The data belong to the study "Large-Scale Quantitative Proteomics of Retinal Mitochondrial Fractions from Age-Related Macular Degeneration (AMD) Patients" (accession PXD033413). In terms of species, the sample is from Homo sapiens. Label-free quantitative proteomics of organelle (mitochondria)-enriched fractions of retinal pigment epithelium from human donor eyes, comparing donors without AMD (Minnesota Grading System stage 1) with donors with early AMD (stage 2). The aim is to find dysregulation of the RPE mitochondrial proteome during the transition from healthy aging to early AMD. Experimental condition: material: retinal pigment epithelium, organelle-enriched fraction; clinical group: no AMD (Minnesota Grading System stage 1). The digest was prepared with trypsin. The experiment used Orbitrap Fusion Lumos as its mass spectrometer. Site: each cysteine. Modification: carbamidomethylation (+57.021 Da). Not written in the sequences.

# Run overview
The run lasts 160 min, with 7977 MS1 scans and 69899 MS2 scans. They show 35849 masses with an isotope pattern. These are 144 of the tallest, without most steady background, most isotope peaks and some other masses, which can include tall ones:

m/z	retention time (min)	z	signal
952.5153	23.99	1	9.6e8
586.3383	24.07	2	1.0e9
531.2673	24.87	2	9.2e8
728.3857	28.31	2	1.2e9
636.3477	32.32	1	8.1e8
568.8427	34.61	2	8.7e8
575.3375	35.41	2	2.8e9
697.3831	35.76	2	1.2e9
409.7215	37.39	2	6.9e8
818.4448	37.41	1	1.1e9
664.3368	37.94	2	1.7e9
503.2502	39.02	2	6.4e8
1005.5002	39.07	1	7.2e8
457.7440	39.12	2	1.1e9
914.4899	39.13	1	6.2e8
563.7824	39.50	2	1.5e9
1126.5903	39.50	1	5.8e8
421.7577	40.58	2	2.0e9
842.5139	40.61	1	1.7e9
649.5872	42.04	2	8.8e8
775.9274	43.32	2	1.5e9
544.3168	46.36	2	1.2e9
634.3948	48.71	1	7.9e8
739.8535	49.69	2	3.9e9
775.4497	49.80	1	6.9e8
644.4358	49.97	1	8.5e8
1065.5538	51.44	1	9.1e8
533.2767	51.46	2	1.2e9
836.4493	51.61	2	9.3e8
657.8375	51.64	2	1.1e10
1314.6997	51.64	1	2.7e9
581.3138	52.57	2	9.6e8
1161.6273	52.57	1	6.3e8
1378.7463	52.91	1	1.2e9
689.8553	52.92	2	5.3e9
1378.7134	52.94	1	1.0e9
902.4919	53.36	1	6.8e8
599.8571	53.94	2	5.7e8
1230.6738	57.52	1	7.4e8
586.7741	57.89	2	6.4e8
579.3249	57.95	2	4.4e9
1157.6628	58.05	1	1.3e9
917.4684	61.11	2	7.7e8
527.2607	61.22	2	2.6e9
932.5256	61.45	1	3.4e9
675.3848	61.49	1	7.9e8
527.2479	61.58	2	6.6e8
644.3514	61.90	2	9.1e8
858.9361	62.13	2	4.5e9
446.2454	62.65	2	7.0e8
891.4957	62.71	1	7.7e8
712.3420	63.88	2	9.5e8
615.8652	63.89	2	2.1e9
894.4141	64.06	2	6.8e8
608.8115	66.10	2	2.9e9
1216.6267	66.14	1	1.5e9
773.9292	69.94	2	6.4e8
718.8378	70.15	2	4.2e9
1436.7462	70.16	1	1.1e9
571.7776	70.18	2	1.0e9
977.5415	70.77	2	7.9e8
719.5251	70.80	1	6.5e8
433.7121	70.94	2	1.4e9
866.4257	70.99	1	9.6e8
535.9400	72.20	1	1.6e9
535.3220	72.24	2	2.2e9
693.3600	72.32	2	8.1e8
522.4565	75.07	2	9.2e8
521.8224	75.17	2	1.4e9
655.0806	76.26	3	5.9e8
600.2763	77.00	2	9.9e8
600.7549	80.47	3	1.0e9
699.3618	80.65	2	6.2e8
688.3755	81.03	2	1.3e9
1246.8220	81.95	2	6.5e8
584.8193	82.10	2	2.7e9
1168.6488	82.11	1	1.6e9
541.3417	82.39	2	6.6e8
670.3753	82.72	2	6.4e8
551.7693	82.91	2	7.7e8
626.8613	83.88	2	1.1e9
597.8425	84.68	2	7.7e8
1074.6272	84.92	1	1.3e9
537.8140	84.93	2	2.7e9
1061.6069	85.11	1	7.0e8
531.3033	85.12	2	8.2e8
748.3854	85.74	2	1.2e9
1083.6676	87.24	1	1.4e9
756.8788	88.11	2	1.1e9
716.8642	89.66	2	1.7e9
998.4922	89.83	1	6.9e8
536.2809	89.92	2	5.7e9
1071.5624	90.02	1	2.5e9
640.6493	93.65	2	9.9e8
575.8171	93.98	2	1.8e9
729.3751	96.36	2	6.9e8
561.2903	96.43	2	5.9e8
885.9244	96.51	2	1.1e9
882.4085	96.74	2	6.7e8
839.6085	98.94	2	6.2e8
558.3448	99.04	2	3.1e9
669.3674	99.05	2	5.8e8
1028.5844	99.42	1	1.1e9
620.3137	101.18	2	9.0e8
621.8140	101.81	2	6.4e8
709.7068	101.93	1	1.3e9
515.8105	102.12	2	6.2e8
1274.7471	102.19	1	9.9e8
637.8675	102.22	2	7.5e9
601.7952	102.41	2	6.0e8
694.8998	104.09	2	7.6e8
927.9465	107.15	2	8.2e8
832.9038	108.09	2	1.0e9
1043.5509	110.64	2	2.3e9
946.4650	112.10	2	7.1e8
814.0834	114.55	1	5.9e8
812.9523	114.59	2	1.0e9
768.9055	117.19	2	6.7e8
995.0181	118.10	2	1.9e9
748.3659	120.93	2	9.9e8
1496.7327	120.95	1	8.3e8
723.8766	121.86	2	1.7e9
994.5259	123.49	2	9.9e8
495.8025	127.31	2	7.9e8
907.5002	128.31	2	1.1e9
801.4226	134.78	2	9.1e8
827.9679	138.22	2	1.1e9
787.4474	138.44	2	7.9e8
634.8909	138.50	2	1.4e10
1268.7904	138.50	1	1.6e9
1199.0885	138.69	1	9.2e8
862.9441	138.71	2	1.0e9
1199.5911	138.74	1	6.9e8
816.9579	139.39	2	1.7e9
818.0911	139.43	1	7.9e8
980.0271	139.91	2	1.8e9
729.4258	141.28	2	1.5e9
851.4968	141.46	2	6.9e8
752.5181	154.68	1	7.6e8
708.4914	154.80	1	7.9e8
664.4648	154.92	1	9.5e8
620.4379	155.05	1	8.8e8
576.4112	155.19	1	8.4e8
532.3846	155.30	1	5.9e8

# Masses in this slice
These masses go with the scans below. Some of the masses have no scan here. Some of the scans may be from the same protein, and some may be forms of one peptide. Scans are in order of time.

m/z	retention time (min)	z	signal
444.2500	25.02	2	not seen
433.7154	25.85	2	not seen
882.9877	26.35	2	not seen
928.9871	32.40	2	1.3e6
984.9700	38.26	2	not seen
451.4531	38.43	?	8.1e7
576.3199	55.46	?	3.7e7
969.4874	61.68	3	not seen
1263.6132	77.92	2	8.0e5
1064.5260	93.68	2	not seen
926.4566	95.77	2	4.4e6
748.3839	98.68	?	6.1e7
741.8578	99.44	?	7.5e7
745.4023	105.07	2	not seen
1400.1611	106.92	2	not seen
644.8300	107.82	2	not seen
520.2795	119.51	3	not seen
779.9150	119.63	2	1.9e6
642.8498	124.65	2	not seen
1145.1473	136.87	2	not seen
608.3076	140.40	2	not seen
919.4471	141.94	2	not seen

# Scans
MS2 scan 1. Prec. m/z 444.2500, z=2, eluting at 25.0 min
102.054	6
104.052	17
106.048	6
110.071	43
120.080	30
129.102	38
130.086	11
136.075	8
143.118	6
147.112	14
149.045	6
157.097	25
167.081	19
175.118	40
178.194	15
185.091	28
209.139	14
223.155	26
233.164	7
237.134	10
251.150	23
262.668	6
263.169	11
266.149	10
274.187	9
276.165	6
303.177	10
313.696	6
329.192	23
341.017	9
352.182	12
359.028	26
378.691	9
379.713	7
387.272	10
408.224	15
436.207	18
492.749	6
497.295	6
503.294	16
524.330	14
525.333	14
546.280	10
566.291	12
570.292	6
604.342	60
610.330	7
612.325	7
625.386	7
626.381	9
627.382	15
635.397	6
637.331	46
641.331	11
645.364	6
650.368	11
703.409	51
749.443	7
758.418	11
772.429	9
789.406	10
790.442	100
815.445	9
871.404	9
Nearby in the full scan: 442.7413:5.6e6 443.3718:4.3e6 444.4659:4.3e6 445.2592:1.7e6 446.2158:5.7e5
First choice: PSVTQVTR
Probability correct: 0.99
Protein: Secretory carrier-associated membrane protein 1 (SCAMP1, O15126)
Assigned peaks: a2+ at 157.097, b2-H2O+ at 167.081, y1+ at 175.118, b2+ at 185.091, b3-H2O+ at 266.149, y2+ at 276.165, y4+ at 503.294, y5+ at 604.342, b6+ at 612.325, y6+ at 703.409, y7-H2O+ at 772.429, y7+ at 790.442

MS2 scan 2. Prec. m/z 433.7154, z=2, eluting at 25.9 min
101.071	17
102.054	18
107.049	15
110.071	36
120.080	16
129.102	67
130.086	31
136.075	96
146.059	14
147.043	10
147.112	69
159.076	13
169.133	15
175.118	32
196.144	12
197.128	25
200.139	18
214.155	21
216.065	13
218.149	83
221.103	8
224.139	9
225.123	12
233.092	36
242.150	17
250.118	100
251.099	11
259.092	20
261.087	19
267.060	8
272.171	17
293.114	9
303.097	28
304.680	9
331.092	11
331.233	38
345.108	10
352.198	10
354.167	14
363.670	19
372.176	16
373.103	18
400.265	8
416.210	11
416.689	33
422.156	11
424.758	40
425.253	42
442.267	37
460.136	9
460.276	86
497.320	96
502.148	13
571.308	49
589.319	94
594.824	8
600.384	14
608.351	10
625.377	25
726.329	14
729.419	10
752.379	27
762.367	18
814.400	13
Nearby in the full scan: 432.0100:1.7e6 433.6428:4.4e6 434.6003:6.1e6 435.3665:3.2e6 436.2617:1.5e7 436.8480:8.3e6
First choice: NYEEIAK
Probability correct: 0.99
Protein: Transmembrane emp24 domain-containing protein 10 (TMED10, P49755)
Assigned peaks: immonium E at 102.054, y1-H2O+ at 129.102, y1-NH3+ at 130.086, immonium Y at 136.075, y1+ at 147.112, y2-H2O+ at 200.139, y2+ at 218.149, a2+ at 250.118, EE internal at 259.092, b2-NH3+ at 261.087, YE internal at 293.114, y3+ at 331.233, EEI-H2O internal at 354.167, EEI internal at 372.176, YEE internal at 422.156, y4-H2O+ at 442.267, y4+ at 460.276, y5-H2O+ at 571.308, y5+ at 589.319, y6+ at 752.379

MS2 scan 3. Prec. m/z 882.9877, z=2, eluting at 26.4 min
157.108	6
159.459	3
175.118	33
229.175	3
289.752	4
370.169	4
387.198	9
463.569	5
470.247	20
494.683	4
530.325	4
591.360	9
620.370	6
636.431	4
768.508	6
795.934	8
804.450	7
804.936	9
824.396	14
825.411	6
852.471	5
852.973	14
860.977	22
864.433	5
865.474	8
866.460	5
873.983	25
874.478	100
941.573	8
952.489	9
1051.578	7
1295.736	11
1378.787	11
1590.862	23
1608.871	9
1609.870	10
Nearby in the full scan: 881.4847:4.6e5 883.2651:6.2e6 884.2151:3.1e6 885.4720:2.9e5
First choice: RTEITIVKPQESAHR
Probability correct: 0.99
Protein: Septin-9 (SEPTIN9, Q9UHD8)
Assigned peaks: y1-H2O+ at 157.108, y1+ at 175.118, b3-NH3+ at 370.169, b3+ at 387.198, y4+ at 470.247, b14++ at 795.934, y14++ at 804.936, y7+ at 824.396, precursor-H2O++ at 873.983, precursor-NH3++ at 874.478, b8+ at 941.573, y8+ at 952.489, y9+ at 1051.578, b11+ at 1295.736, y12+ at 1378.787, b14+ at 1590.862, y14+ at 1608.871, y14+ isotope at 1609.870

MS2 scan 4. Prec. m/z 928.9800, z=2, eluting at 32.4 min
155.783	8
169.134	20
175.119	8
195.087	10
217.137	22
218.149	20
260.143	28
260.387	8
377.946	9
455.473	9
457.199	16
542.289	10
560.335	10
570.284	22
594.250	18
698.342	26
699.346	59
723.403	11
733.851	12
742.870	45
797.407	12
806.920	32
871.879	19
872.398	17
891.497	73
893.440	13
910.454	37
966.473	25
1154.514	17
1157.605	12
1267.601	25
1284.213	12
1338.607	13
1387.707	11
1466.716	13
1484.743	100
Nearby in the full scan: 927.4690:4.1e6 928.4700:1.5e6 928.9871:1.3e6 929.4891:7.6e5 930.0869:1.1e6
First choice: IMKPTEEHPAYTQIAK
Probability correct: 0.99
Protein: Secretory carrier-associated membrane protein 1 (SCAMP1, O15126)
Assigned peaks: a2+ at 217.137, y2+ at 218.149, MK internal at 260.143, y5+ at 560.335, PTEEH internal at 594.250, y6+ at 723.403, y13++ at 742.870, y14++ at 806.920, y8+ at 891.497, b8+ at 966.473, y10+ at 1157.605, y12+ at 1387.707, y13-H2O+ at 1466.716, y13+ at 1484.743

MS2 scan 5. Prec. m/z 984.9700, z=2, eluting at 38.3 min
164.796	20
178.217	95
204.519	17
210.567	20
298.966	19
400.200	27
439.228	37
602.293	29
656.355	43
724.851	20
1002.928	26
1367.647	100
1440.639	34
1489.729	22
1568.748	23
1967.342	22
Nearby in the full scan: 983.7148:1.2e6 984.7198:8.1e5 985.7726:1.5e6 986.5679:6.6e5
First choice: TSLHYPESFNHPFHQK
Probability correct: 0.60
Protein: Trafficking protein particle complex subunit 8 (TRAPPC8, Q9Y2L5), if the peptide is right
Assigned peaks: b4+ at 439.228, b5+ at 602.293, y5+ at 656.355, y11+ at 1367.647

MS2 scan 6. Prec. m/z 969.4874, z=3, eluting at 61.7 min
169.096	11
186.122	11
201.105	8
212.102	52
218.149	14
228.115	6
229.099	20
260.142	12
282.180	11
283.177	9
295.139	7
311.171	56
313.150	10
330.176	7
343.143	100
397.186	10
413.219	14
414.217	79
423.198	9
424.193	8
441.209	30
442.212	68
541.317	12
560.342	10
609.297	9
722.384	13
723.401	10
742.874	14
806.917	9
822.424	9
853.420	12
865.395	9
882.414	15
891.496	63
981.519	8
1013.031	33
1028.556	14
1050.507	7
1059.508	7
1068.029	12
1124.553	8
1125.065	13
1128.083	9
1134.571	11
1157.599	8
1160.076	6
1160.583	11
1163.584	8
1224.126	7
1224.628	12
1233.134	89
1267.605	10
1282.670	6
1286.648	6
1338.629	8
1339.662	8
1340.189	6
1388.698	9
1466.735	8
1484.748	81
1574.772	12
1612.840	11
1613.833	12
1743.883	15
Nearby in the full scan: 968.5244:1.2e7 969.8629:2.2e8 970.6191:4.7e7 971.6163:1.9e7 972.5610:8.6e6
Against scan 4, the neutral mass is about 1049.49 Da heavier. Shared peaks include scan 4's y2+, y5+, y6+, y8+, y10+, y13+, y13++ and y14++.
First choice: MPNVPNTQPAIMKPTEEHPAYTQIAK
Probability correct: 0.99
Protein: Secretory carrier-associated membrane protein 1 (SCAMP1, O15126)
Assigned peaks: PA internal at 169.096, a2+ at 201.105, PN internal at 212.102, y2+ at 218.149, b2+ at 229.099, MK internal at 260.142, PAI internal at 282.180, PNT-H2O internal at 295.139, PNV internal at 311.171, PNT internal at 313.150, b3+ at 343.143, a4+ at 414.217, PNTQ internal at 441.209, b4+ at 442.212, PAIMK internal at 541.317, y5+ at 560.342, PNTQPA internal at 609.297, y6+ at 723.401, y13++ at 742.874, y14++ at 806.917, b8-NH3+ at 865.395, b8+ at 882.414, y8+ at 891.496, y18++ at 1013.031, y9+ at 1028.556, b10+ at 1050.507, y10+ at 1157.599, b11+ at 1163.584, y22-H2O++ at 1224.126, y22-NH3++ at 1224.628, y22++ at 1233.134, y23++ at 1282.670, y11+ at 1286.648, y13-H2O+ at 1466.735, y13+ at 1484.748, y14+ at 1612.840, y14+ isotope at 1613.833, y15+ at 1743.883

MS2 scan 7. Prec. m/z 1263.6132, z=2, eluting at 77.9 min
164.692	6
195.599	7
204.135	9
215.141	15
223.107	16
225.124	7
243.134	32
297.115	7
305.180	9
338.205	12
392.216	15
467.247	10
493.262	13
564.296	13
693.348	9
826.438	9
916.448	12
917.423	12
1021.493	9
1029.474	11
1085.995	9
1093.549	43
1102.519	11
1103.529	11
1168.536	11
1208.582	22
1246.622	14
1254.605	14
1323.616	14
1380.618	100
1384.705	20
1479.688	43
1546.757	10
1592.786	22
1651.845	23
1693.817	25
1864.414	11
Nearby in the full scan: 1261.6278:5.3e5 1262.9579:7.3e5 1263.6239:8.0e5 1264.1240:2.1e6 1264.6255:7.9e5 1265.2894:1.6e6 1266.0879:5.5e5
First choice: ELLESNFTLVGDDGTNKEATSTGK
Probability correct: 0.99
Protein: PAT complex subunit CCDC47 (CCDC47, Q96A33)
Assigned peaks: y2+ at 204.135, a2+ at 215.141, b2-H2O+ at 225.124, b2+ at 243.134, y3+ at 305.180, b3-H2O+ at 338.205, y4+ at 392.216, b4-H2O+ at 467.247, y5+ at 493.262, y6+ at 564.296, y7+ at 693.348, b8-H2O+ at 916.448, b8-NH3+ at 917.423, y20++ at 1021.493, y21++ at 1085.995, y11+ at 1093.549, b21-H2O++ at 1102.519, y12+ at 1208.582, precursor-H2O++ at 1254.605, y13+ at 1323.616, y14+ at 1380.618, y15+ at 1479.688, y16+ at 1592.786, y17+ at 1693.817

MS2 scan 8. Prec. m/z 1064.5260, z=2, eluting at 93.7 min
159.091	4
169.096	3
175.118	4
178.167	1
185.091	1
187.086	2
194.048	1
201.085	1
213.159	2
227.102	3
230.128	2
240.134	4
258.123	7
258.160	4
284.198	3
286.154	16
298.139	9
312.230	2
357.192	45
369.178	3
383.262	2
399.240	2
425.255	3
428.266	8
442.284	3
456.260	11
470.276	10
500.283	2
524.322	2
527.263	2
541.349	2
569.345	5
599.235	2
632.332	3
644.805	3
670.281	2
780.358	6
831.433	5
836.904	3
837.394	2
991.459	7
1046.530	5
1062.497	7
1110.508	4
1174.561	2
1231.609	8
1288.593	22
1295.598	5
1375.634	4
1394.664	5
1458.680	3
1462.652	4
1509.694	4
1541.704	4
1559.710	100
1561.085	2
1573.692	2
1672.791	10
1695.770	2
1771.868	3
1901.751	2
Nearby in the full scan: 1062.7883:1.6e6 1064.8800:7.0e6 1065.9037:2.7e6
First choice: VWAVLPSSPEACGAASLQER
Probability correct: 0.99
Protein: Iron-sulfur cluster assembly factor IBA57, mitochondrial (IBA57, Q5T440)
Assigned peaks: immonium W at 159.091, y1+ at 175.118, PS internal at 185.091, EA internal at 201.085, VL internal at 213.159, PE internal at 227.102, WA-CO internal at 230.128, WA internal at 258.123, a2+ at 258.160, AVL internal at 284.198, b2+ at 286.154, b3+ at 357.192, a4+ at 428.266, b4+ at 456.260, WAVL internal at 470.276, a5+ at 541.349, b5+ at 569.345, y5+ at 632.332, y12++ at 644.805, y15++ at 780.358, y8+ at 831.433, y16++ at 836.904, y9+ at 991.459, y10+ at 1062.497, y12+ at 1288.593, y13+ at 1375.634, y14+ at 1462.652, y15-H2O+ at 1541.704, y15+ at 1559.710, y16+ at 1672.791, y17+ at 1771.868
Likely also present: APEAWDYGQGFVNEEM[Oxidation]IR/2 at m/z 1064.47, with b2+ at 169.096, b3+ at 298.139, b4+ at 369.178, b6+ at 670.281, y11+ at 1295.598, y13+ at 1573.692

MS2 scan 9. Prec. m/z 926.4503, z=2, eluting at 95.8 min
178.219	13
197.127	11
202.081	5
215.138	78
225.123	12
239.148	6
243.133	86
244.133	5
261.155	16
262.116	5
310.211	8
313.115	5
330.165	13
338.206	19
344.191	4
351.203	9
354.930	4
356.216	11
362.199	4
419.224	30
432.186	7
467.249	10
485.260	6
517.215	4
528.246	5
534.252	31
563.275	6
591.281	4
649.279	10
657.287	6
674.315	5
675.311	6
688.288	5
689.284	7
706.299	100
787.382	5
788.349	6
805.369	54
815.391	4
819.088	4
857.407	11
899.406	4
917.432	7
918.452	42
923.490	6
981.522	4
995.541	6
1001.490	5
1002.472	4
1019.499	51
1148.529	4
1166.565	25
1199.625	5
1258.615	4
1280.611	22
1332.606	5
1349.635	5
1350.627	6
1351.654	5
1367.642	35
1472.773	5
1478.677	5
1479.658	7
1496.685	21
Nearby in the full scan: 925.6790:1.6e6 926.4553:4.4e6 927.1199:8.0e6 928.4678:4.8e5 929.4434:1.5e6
Relative to scan 7, the neutral mass is about 674.33 Da lighter. Recurring here: that scan's b2+. Moved by the same mass: scan 7's y11+ to 419.224 (y4+ here), y12+ to 534.252 (y5+ here), y13+ to 649.279 (y6+ here), y14+ to 706.299 (y7+ here), y15+ to 805.369 (y8+ here).
First choice: ELLESNFTLVGDDGTNK
Probability correct: 0.99
Protein: PAT complex subunit CCDC47 (CCDC47, Q96A33)
Assigned peaks: SN internal at 202.081, a2+ at 215.138, b2-H2O+ at 225.123, b2+ at 243.133, y2+ at 261.155, NF internal at 262.116, LES internal at 330.165, b3-H2O+ at 338.206, y3-H2O+ at 344.191, b3+ at 356.216, y3+ at 362.199, y4+ at 419.224, b4-H2O+ at 467.249, b4+ at 485.260, y5+ at 534.252, y6+ at 649.279, y7-H2O+ at 688.288, y7+ at 706.299, y8+ at 805.369, b7-H2O+ at 815.391, y9+ at 918.452, y10-H2O+ at 1001.490, y10-NH3+ at 1002.472, y10+ at 1019.499, y11+ at 1166.565, y12+ at 1280.611, y13-H2O+ at 1349.635, y13-NH3+ at 1350.627, y13+ at 1367.642, y14-H2O+ at 1478.677, y14-NH3+ at 1479.658, y14+ at 1496.685

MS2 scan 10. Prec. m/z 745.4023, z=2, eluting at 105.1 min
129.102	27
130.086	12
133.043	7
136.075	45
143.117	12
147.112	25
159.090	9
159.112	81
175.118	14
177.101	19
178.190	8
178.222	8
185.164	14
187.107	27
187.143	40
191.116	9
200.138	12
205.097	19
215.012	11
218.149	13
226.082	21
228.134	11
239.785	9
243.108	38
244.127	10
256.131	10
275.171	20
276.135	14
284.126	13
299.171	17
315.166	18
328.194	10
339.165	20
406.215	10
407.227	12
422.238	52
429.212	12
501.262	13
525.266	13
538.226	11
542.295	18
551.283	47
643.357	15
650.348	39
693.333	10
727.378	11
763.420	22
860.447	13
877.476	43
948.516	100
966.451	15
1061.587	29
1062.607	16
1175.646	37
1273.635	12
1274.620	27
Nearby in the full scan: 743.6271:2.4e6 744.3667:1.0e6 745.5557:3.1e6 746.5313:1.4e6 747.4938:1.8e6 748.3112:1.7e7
First choice: SVQNLANLVEFGAK
Probability correct: 0.99
Protein: Ras GTPase-activating protein 1 (RASA1, P20936)
Assigned peaks: y1-H2O+ at 129.102, y1-NH3+ at 130.086, y1+ at 147.112, a2+ at 159.112, FG-CO internal at 177.101, b2+ at 187.107, y2-H2O+ at 200.138, FG internal at 205.097, y2+ at 218.149, VQ internal at 228.134, QN internal at 243.108, y3+ at 275.171, FGA internal at 276.135, NLA internal at 299.171, b3+ at 315.166, y4+ at 422.238, b4+ at 429.212, b5-NH3+ at 525.266, b5+ at 542.295, y5+ at 551.283, y12-H2O++ at 643.357, y6+ at 650.348, b7+ at 727.378, y7+ at 763.420, y8-NH3+ at 860.447, y8+ at 877.476, y9+ at 948.516, y10+ at 1061.587, y11+ at 1175.646

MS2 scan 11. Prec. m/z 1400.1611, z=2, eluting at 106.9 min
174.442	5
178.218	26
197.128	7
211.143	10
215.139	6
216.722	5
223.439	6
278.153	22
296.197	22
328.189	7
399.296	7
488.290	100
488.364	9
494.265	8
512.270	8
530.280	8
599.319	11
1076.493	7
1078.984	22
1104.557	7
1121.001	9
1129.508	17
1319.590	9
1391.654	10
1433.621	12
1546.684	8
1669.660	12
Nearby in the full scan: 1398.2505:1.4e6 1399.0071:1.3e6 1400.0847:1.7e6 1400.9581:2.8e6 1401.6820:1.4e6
First choice: LTVIDTPGFGDHINNENCWQPIMK
Probability correct: 0.90
Protein: Septin-9 (SEPTIN9, Q9UHD8)
Assigned peaks: b2-H2O+ at 197.128, PI internal at 211.143, b2+ at 215.139, y2+ at 278.153, b3-H2O+ at 296.197, VID internal at 328.189, y4+ at 488.290, y5-NH3+ at 599.319, y8+ at 1076.493, y18++ at 1078.984, y19-NH3++ at 1121.001, y19++ at 1129.508, y10+ at 1319.590, precursor-NH3++ at 1391.654, y11+ at 1433.621

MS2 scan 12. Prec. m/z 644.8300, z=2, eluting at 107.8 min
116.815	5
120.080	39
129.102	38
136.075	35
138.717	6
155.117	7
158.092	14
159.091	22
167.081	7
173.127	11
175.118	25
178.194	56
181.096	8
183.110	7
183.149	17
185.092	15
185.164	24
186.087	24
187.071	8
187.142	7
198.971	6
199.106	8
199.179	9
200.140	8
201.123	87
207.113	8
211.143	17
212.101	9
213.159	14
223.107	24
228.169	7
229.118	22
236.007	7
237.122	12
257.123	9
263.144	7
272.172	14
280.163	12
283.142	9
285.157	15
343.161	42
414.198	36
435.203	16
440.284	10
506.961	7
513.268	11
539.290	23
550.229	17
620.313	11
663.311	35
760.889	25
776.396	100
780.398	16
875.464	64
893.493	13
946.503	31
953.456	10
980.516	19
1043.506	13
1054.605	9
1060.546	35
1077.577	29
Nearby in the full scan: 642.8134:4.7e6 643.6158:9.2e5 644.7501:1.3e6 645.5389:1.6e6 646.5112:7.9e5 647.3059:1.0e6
First choice: DINAVLIDMER
Probability correct: 0.99
Protein: Double-stranded RNA-specific adenosine deaminase (ADAR, P55265)
Assigned peaks: y1-NH3+ at 158.092, y1+ at 175.118, VL-CO internal at 185.164, NA internal at 186.087, a2+ at 201.123, VL internal at 213.159, b2+ at 229.118, NAV internal at 285.157, b3+ at 343.161, b4+ at 414.198, y3+ at 435.203, b5+ at 513.268, y4+ at 550.229, y5+ at 663.311, y6+ at 776.396, y7+ at 875.464, y8+ at 946.503, y9+ at 1060.546

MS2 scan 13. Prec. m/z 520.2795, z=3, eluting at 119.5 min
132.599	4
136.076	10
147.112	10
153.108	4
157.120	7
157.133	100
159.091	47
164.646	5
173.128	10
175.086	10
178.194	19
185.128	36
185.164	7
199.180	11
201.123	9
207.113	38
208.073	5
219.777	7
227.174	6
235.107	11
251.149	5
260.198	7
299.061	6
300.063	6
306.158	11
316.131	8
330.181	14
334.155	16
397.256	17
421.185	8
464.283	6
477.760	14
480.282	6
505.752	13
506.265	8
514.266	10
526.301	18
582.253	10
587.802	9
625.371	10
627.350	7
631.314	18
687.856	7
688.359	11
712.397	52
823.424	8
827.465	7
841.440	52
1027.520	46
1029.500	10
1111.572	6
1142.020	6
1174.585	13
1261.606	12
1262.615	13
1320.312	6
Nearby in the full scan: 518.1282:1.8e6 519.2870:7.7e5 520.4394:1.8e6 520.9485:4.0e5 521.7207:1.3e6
First choice: ALISFWESVEHLK
Probability correct: 0.99
Protein: Sorting nexin-25 (SNX25, Q9H3E2)
Assigned peaks: y1+ at 147.112, a2+ at 157.133, immonium W at 159.091, IS-CO internal at 173.128, b2+ at 185.128, LI-CO internal at 199.180, IS internal at 201.123, SF-CO internal at 207.113, LI internal at 227.174, SF internal at 235.107, HL internal at 251.149, y2+ at 260.198, FW-CO internal at 306.158, WE internal at 316.131, FW internal at 334.155, y3+ at 397.256, SFW internal at 421.185, y8-NH3++ at 505.752, y8++ at 514.266, y4+ at 526.301, y9++ at 587.802, y5+ at 625.371, y10++ at 631.314, y11++ at 687.856, y11++ isotope at 688.359, y6+ at 712.397, y7-H2O+ at 823.424, y7+ at 841.440, y8+ at 1027.520, y9+ at 1174.585, y10+ at 1261.606, y10+ isotope at 1262.615

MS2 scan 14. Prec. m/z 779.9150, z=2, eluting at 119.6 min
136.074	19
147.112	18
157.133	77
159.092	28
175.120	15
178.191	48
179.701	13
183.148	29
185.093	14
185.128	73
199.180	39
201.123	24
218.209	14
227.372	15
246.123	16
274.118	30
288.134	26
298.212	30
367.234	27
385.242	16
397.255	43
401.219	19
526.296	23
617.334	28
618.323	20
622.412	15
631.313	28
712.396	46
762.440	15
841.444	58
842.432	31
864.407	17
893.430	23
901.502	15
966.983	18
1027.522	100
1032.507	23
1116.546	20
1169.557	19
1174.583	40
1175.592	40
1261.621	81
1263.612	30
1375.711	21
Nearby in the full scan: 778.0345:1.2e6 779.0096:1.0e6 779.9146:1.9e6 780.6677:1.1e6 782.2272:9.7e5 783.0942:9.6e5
The same neutral mass as scan 13, in a different charge state and at about the same time. The peaks in common include that scan's y3+, y4+, y6+, y7+, y8+, y9+, y10+ and y10++.
First choice: ALISFWESVEHLK
Probability correct: 0.99
Protein: Sorting nexin-25 (SNX25, Q9H3E2)
Assigned peaks: y1+ at 147.112, a2+ at 157.133, immonium W at 159.092, b2+ at 185.128, IS internal at 201.123, b3+ at 298.212, b4-H2O+ at 367.234, b4+ at 385.242, y3+ at 397.255, y4+ at 526.296, y10++ at 631.313, y6+ at 712.396, y7+ at 841.444, y8+ at 1027.522, y9+ at 1174.583, y9+ isotope at 1175.592, y10+ at 1261.621

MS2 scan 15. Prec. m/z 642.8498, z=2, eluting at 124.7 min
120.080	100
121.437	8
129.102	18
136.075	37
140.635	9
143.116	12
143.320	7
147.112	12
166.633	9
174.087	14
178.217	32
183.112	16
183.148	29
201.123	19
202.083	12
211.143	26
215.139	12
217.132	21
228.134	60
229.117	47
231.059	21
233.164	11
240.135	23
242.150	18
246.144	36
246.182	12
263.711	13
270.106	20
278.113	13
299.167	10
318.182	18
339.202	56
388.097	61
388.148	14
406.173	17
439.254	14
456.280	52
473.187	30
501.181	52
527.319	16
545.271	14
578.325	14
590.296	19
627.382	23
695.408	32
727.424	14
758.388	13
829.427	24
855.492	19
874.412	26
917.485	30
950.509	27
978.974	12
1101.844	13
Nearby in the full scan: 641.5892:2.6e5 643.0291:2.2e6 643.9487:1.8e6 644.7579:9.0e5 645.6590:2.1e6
First choice: NSFGLAPAAPLQV
Probability correct: 0.99
Protein: AP-1 complex subunit beta-1 (AP1B1, Q10567)
Assigned peaks: immonium F at 120.080, a2+ at 174.087, b2+ at 202.083, y2-H2O+ at 228.134, y2-NH3+ at 229.117, APA internal at 240.135, GLA internal at 242.150, y2+ at 246.144, FGL internal at 318.182, PLQ internal at 339.202, b4+ at 406.173, y4-NH3+ at 439.254, y4+ at 456.280, y5+ at 527.319, b6+ at 590.296, y7+ at 695.408, b8+ at 758.388, b9+ at 829.427

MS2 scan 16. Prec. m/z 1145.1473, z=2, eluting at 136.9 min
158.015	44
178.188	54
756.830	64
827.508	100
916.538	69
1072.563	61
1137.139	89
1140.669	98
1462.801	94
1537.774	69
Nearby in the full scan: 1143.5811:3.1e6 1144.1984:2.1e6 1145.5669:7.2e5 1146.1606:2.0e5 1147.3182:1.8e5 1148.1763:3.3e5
First choice: LTGGEPLIRPDVVDIVAQLQR
Probability correct: 0.60
Protein: Molybdenum cofactor biosynthesis protein 1 (MOCS1, Q9NZB8), if the peptide is right
Assigned peaks: y7+ at 827.508, y16++ at 916.538, y10+ at 1140.669, b14+ at 1462.801

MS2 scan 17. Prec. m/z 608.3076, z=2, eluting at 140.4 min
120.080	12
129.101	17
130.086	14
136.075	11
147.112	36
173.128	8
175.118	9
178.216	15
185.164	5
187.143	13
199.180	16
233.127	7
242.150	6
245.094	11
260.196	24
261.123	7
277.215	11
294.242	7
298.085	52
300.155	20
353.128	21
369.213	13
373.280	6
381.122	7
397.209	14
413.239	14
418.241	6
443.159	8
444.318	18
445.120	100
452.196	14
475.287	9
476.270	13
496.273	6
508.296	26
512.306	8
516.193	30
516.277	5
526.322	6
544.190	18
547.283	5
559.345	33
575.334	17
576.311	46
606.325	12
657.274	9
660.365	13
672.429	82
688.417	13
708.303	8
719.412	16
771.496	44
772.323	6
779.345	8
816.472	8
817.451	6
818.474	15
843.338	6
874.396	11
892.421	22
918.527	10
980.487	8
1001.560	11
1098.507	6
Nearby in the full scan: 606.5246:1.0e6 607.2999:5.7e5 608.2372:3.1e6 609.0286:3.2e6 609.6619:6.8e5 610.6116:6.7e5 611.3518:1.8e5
First choice: none found

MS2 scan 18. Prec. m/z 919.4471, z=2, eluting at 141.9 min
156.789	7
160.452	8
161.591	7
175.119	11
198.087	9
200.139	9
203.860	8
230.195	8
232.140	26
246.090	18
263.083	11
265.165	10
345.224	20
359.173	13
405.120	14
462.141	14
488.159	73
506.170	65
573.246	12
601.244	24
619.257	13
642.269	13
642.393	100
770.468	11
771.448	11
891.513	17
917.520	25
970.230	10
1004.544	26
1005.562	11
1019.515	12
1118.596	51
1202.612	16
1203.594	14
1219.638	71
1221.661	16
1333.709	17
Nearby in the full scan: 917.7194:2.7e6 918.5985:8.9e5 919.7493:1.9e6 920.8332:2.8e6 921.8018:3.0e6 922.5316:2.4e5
First choice: CFN[Ammonia-loss]TLTNSFQPSLLGR
Probability correct: 0.75
Protein: Double-stranded RNA-specific adenosine deaminase (ADAR, P55265), if the peptide is right
Assigned peaks: y1+ at 175.119, y2+ at 232.140, y3+ at 345.224, b3+ at 405.120, b4-H2O+ at 488.159, b4+ at 506.170, b5-H2O+ at 601.244, b5+ at 619.257, y6+ at 642.393, y8+ at 917.520, y9+ at 1004.544, y10+ at 1118.596, y11-NH3+ at 1202.612, y11+ at 1219.638

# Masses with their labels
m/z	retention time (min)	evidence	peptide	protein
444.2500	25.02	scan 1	PSVTQVTR	SCAMP1
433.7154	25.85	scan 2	NYEEIAK	TMED10
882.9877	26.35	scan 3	RTEITIVKPQESAHR	SEPTIN9
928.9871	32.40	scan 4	IMKPTEEHPAYTQIAK	SCAMP1
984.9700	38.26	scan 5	TSLHYPESFNHPFHQK (uncertain)	TRAPPC8, if the peptide is right
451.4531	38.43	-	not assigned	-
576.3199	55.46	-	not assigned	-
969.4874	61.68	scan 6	MPNVPNTQPAIMKPTEEHPAYTQIAK	SCAMP1
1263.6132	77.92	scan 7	ELLESNFTLVGDDGTNKEATSTGK	CCDC47
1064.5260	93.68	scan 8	VWAVLPSSPEACGAASLQER	IBA57
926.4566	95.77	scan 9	ELLESNFTLVGDDGTNK	CCDC47
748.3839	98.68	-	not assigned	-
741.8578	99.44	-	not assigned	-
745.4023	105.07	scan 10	SVQNLANLVEFGAK	RASA1
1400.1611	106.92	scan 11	LTVIDTPGFGDHINNENCWQPIMK	SEPTIN9
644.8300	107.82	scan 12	DINAVLIDMER	ADAR
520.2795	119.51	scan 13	ALISFWESVEHLK	SNX25
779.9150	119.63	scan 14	ALISFWESVEHLK	SNX25
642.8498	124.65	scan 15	NSFGLAPAAPLQV	AP1B1
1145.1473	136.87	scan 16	LTGGEPLIRPDVVDIVAQLQR (uncertain)	MOCS1, if the peptide is right
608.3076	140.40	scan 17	not assigned	-
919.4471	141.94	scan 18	CFN[Ammonia-loss]TLTNSFQPSLLGR (uncertain)	ADAR, if the peptide is right

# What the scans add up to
- Scans 1, 4 and 6: 3 peptides of Secretory carrier-associated membrane protein 1 (SCAMP1, O15126). These scans cover residues 21-28 and 53-78 of its 338 residues.
- Scans 3 and 11: 2 peptides of Septin-9 (SEPTIN9, Q9UHD8). These scans cover residues 149-163 and 358-381 of its 586 residues.
- Scans 7 and 9: 2 peptides of PAT complex subunit CCDC47 (CCDC47, Q96A33). These scans cover residues 173-196 of its 483 residues.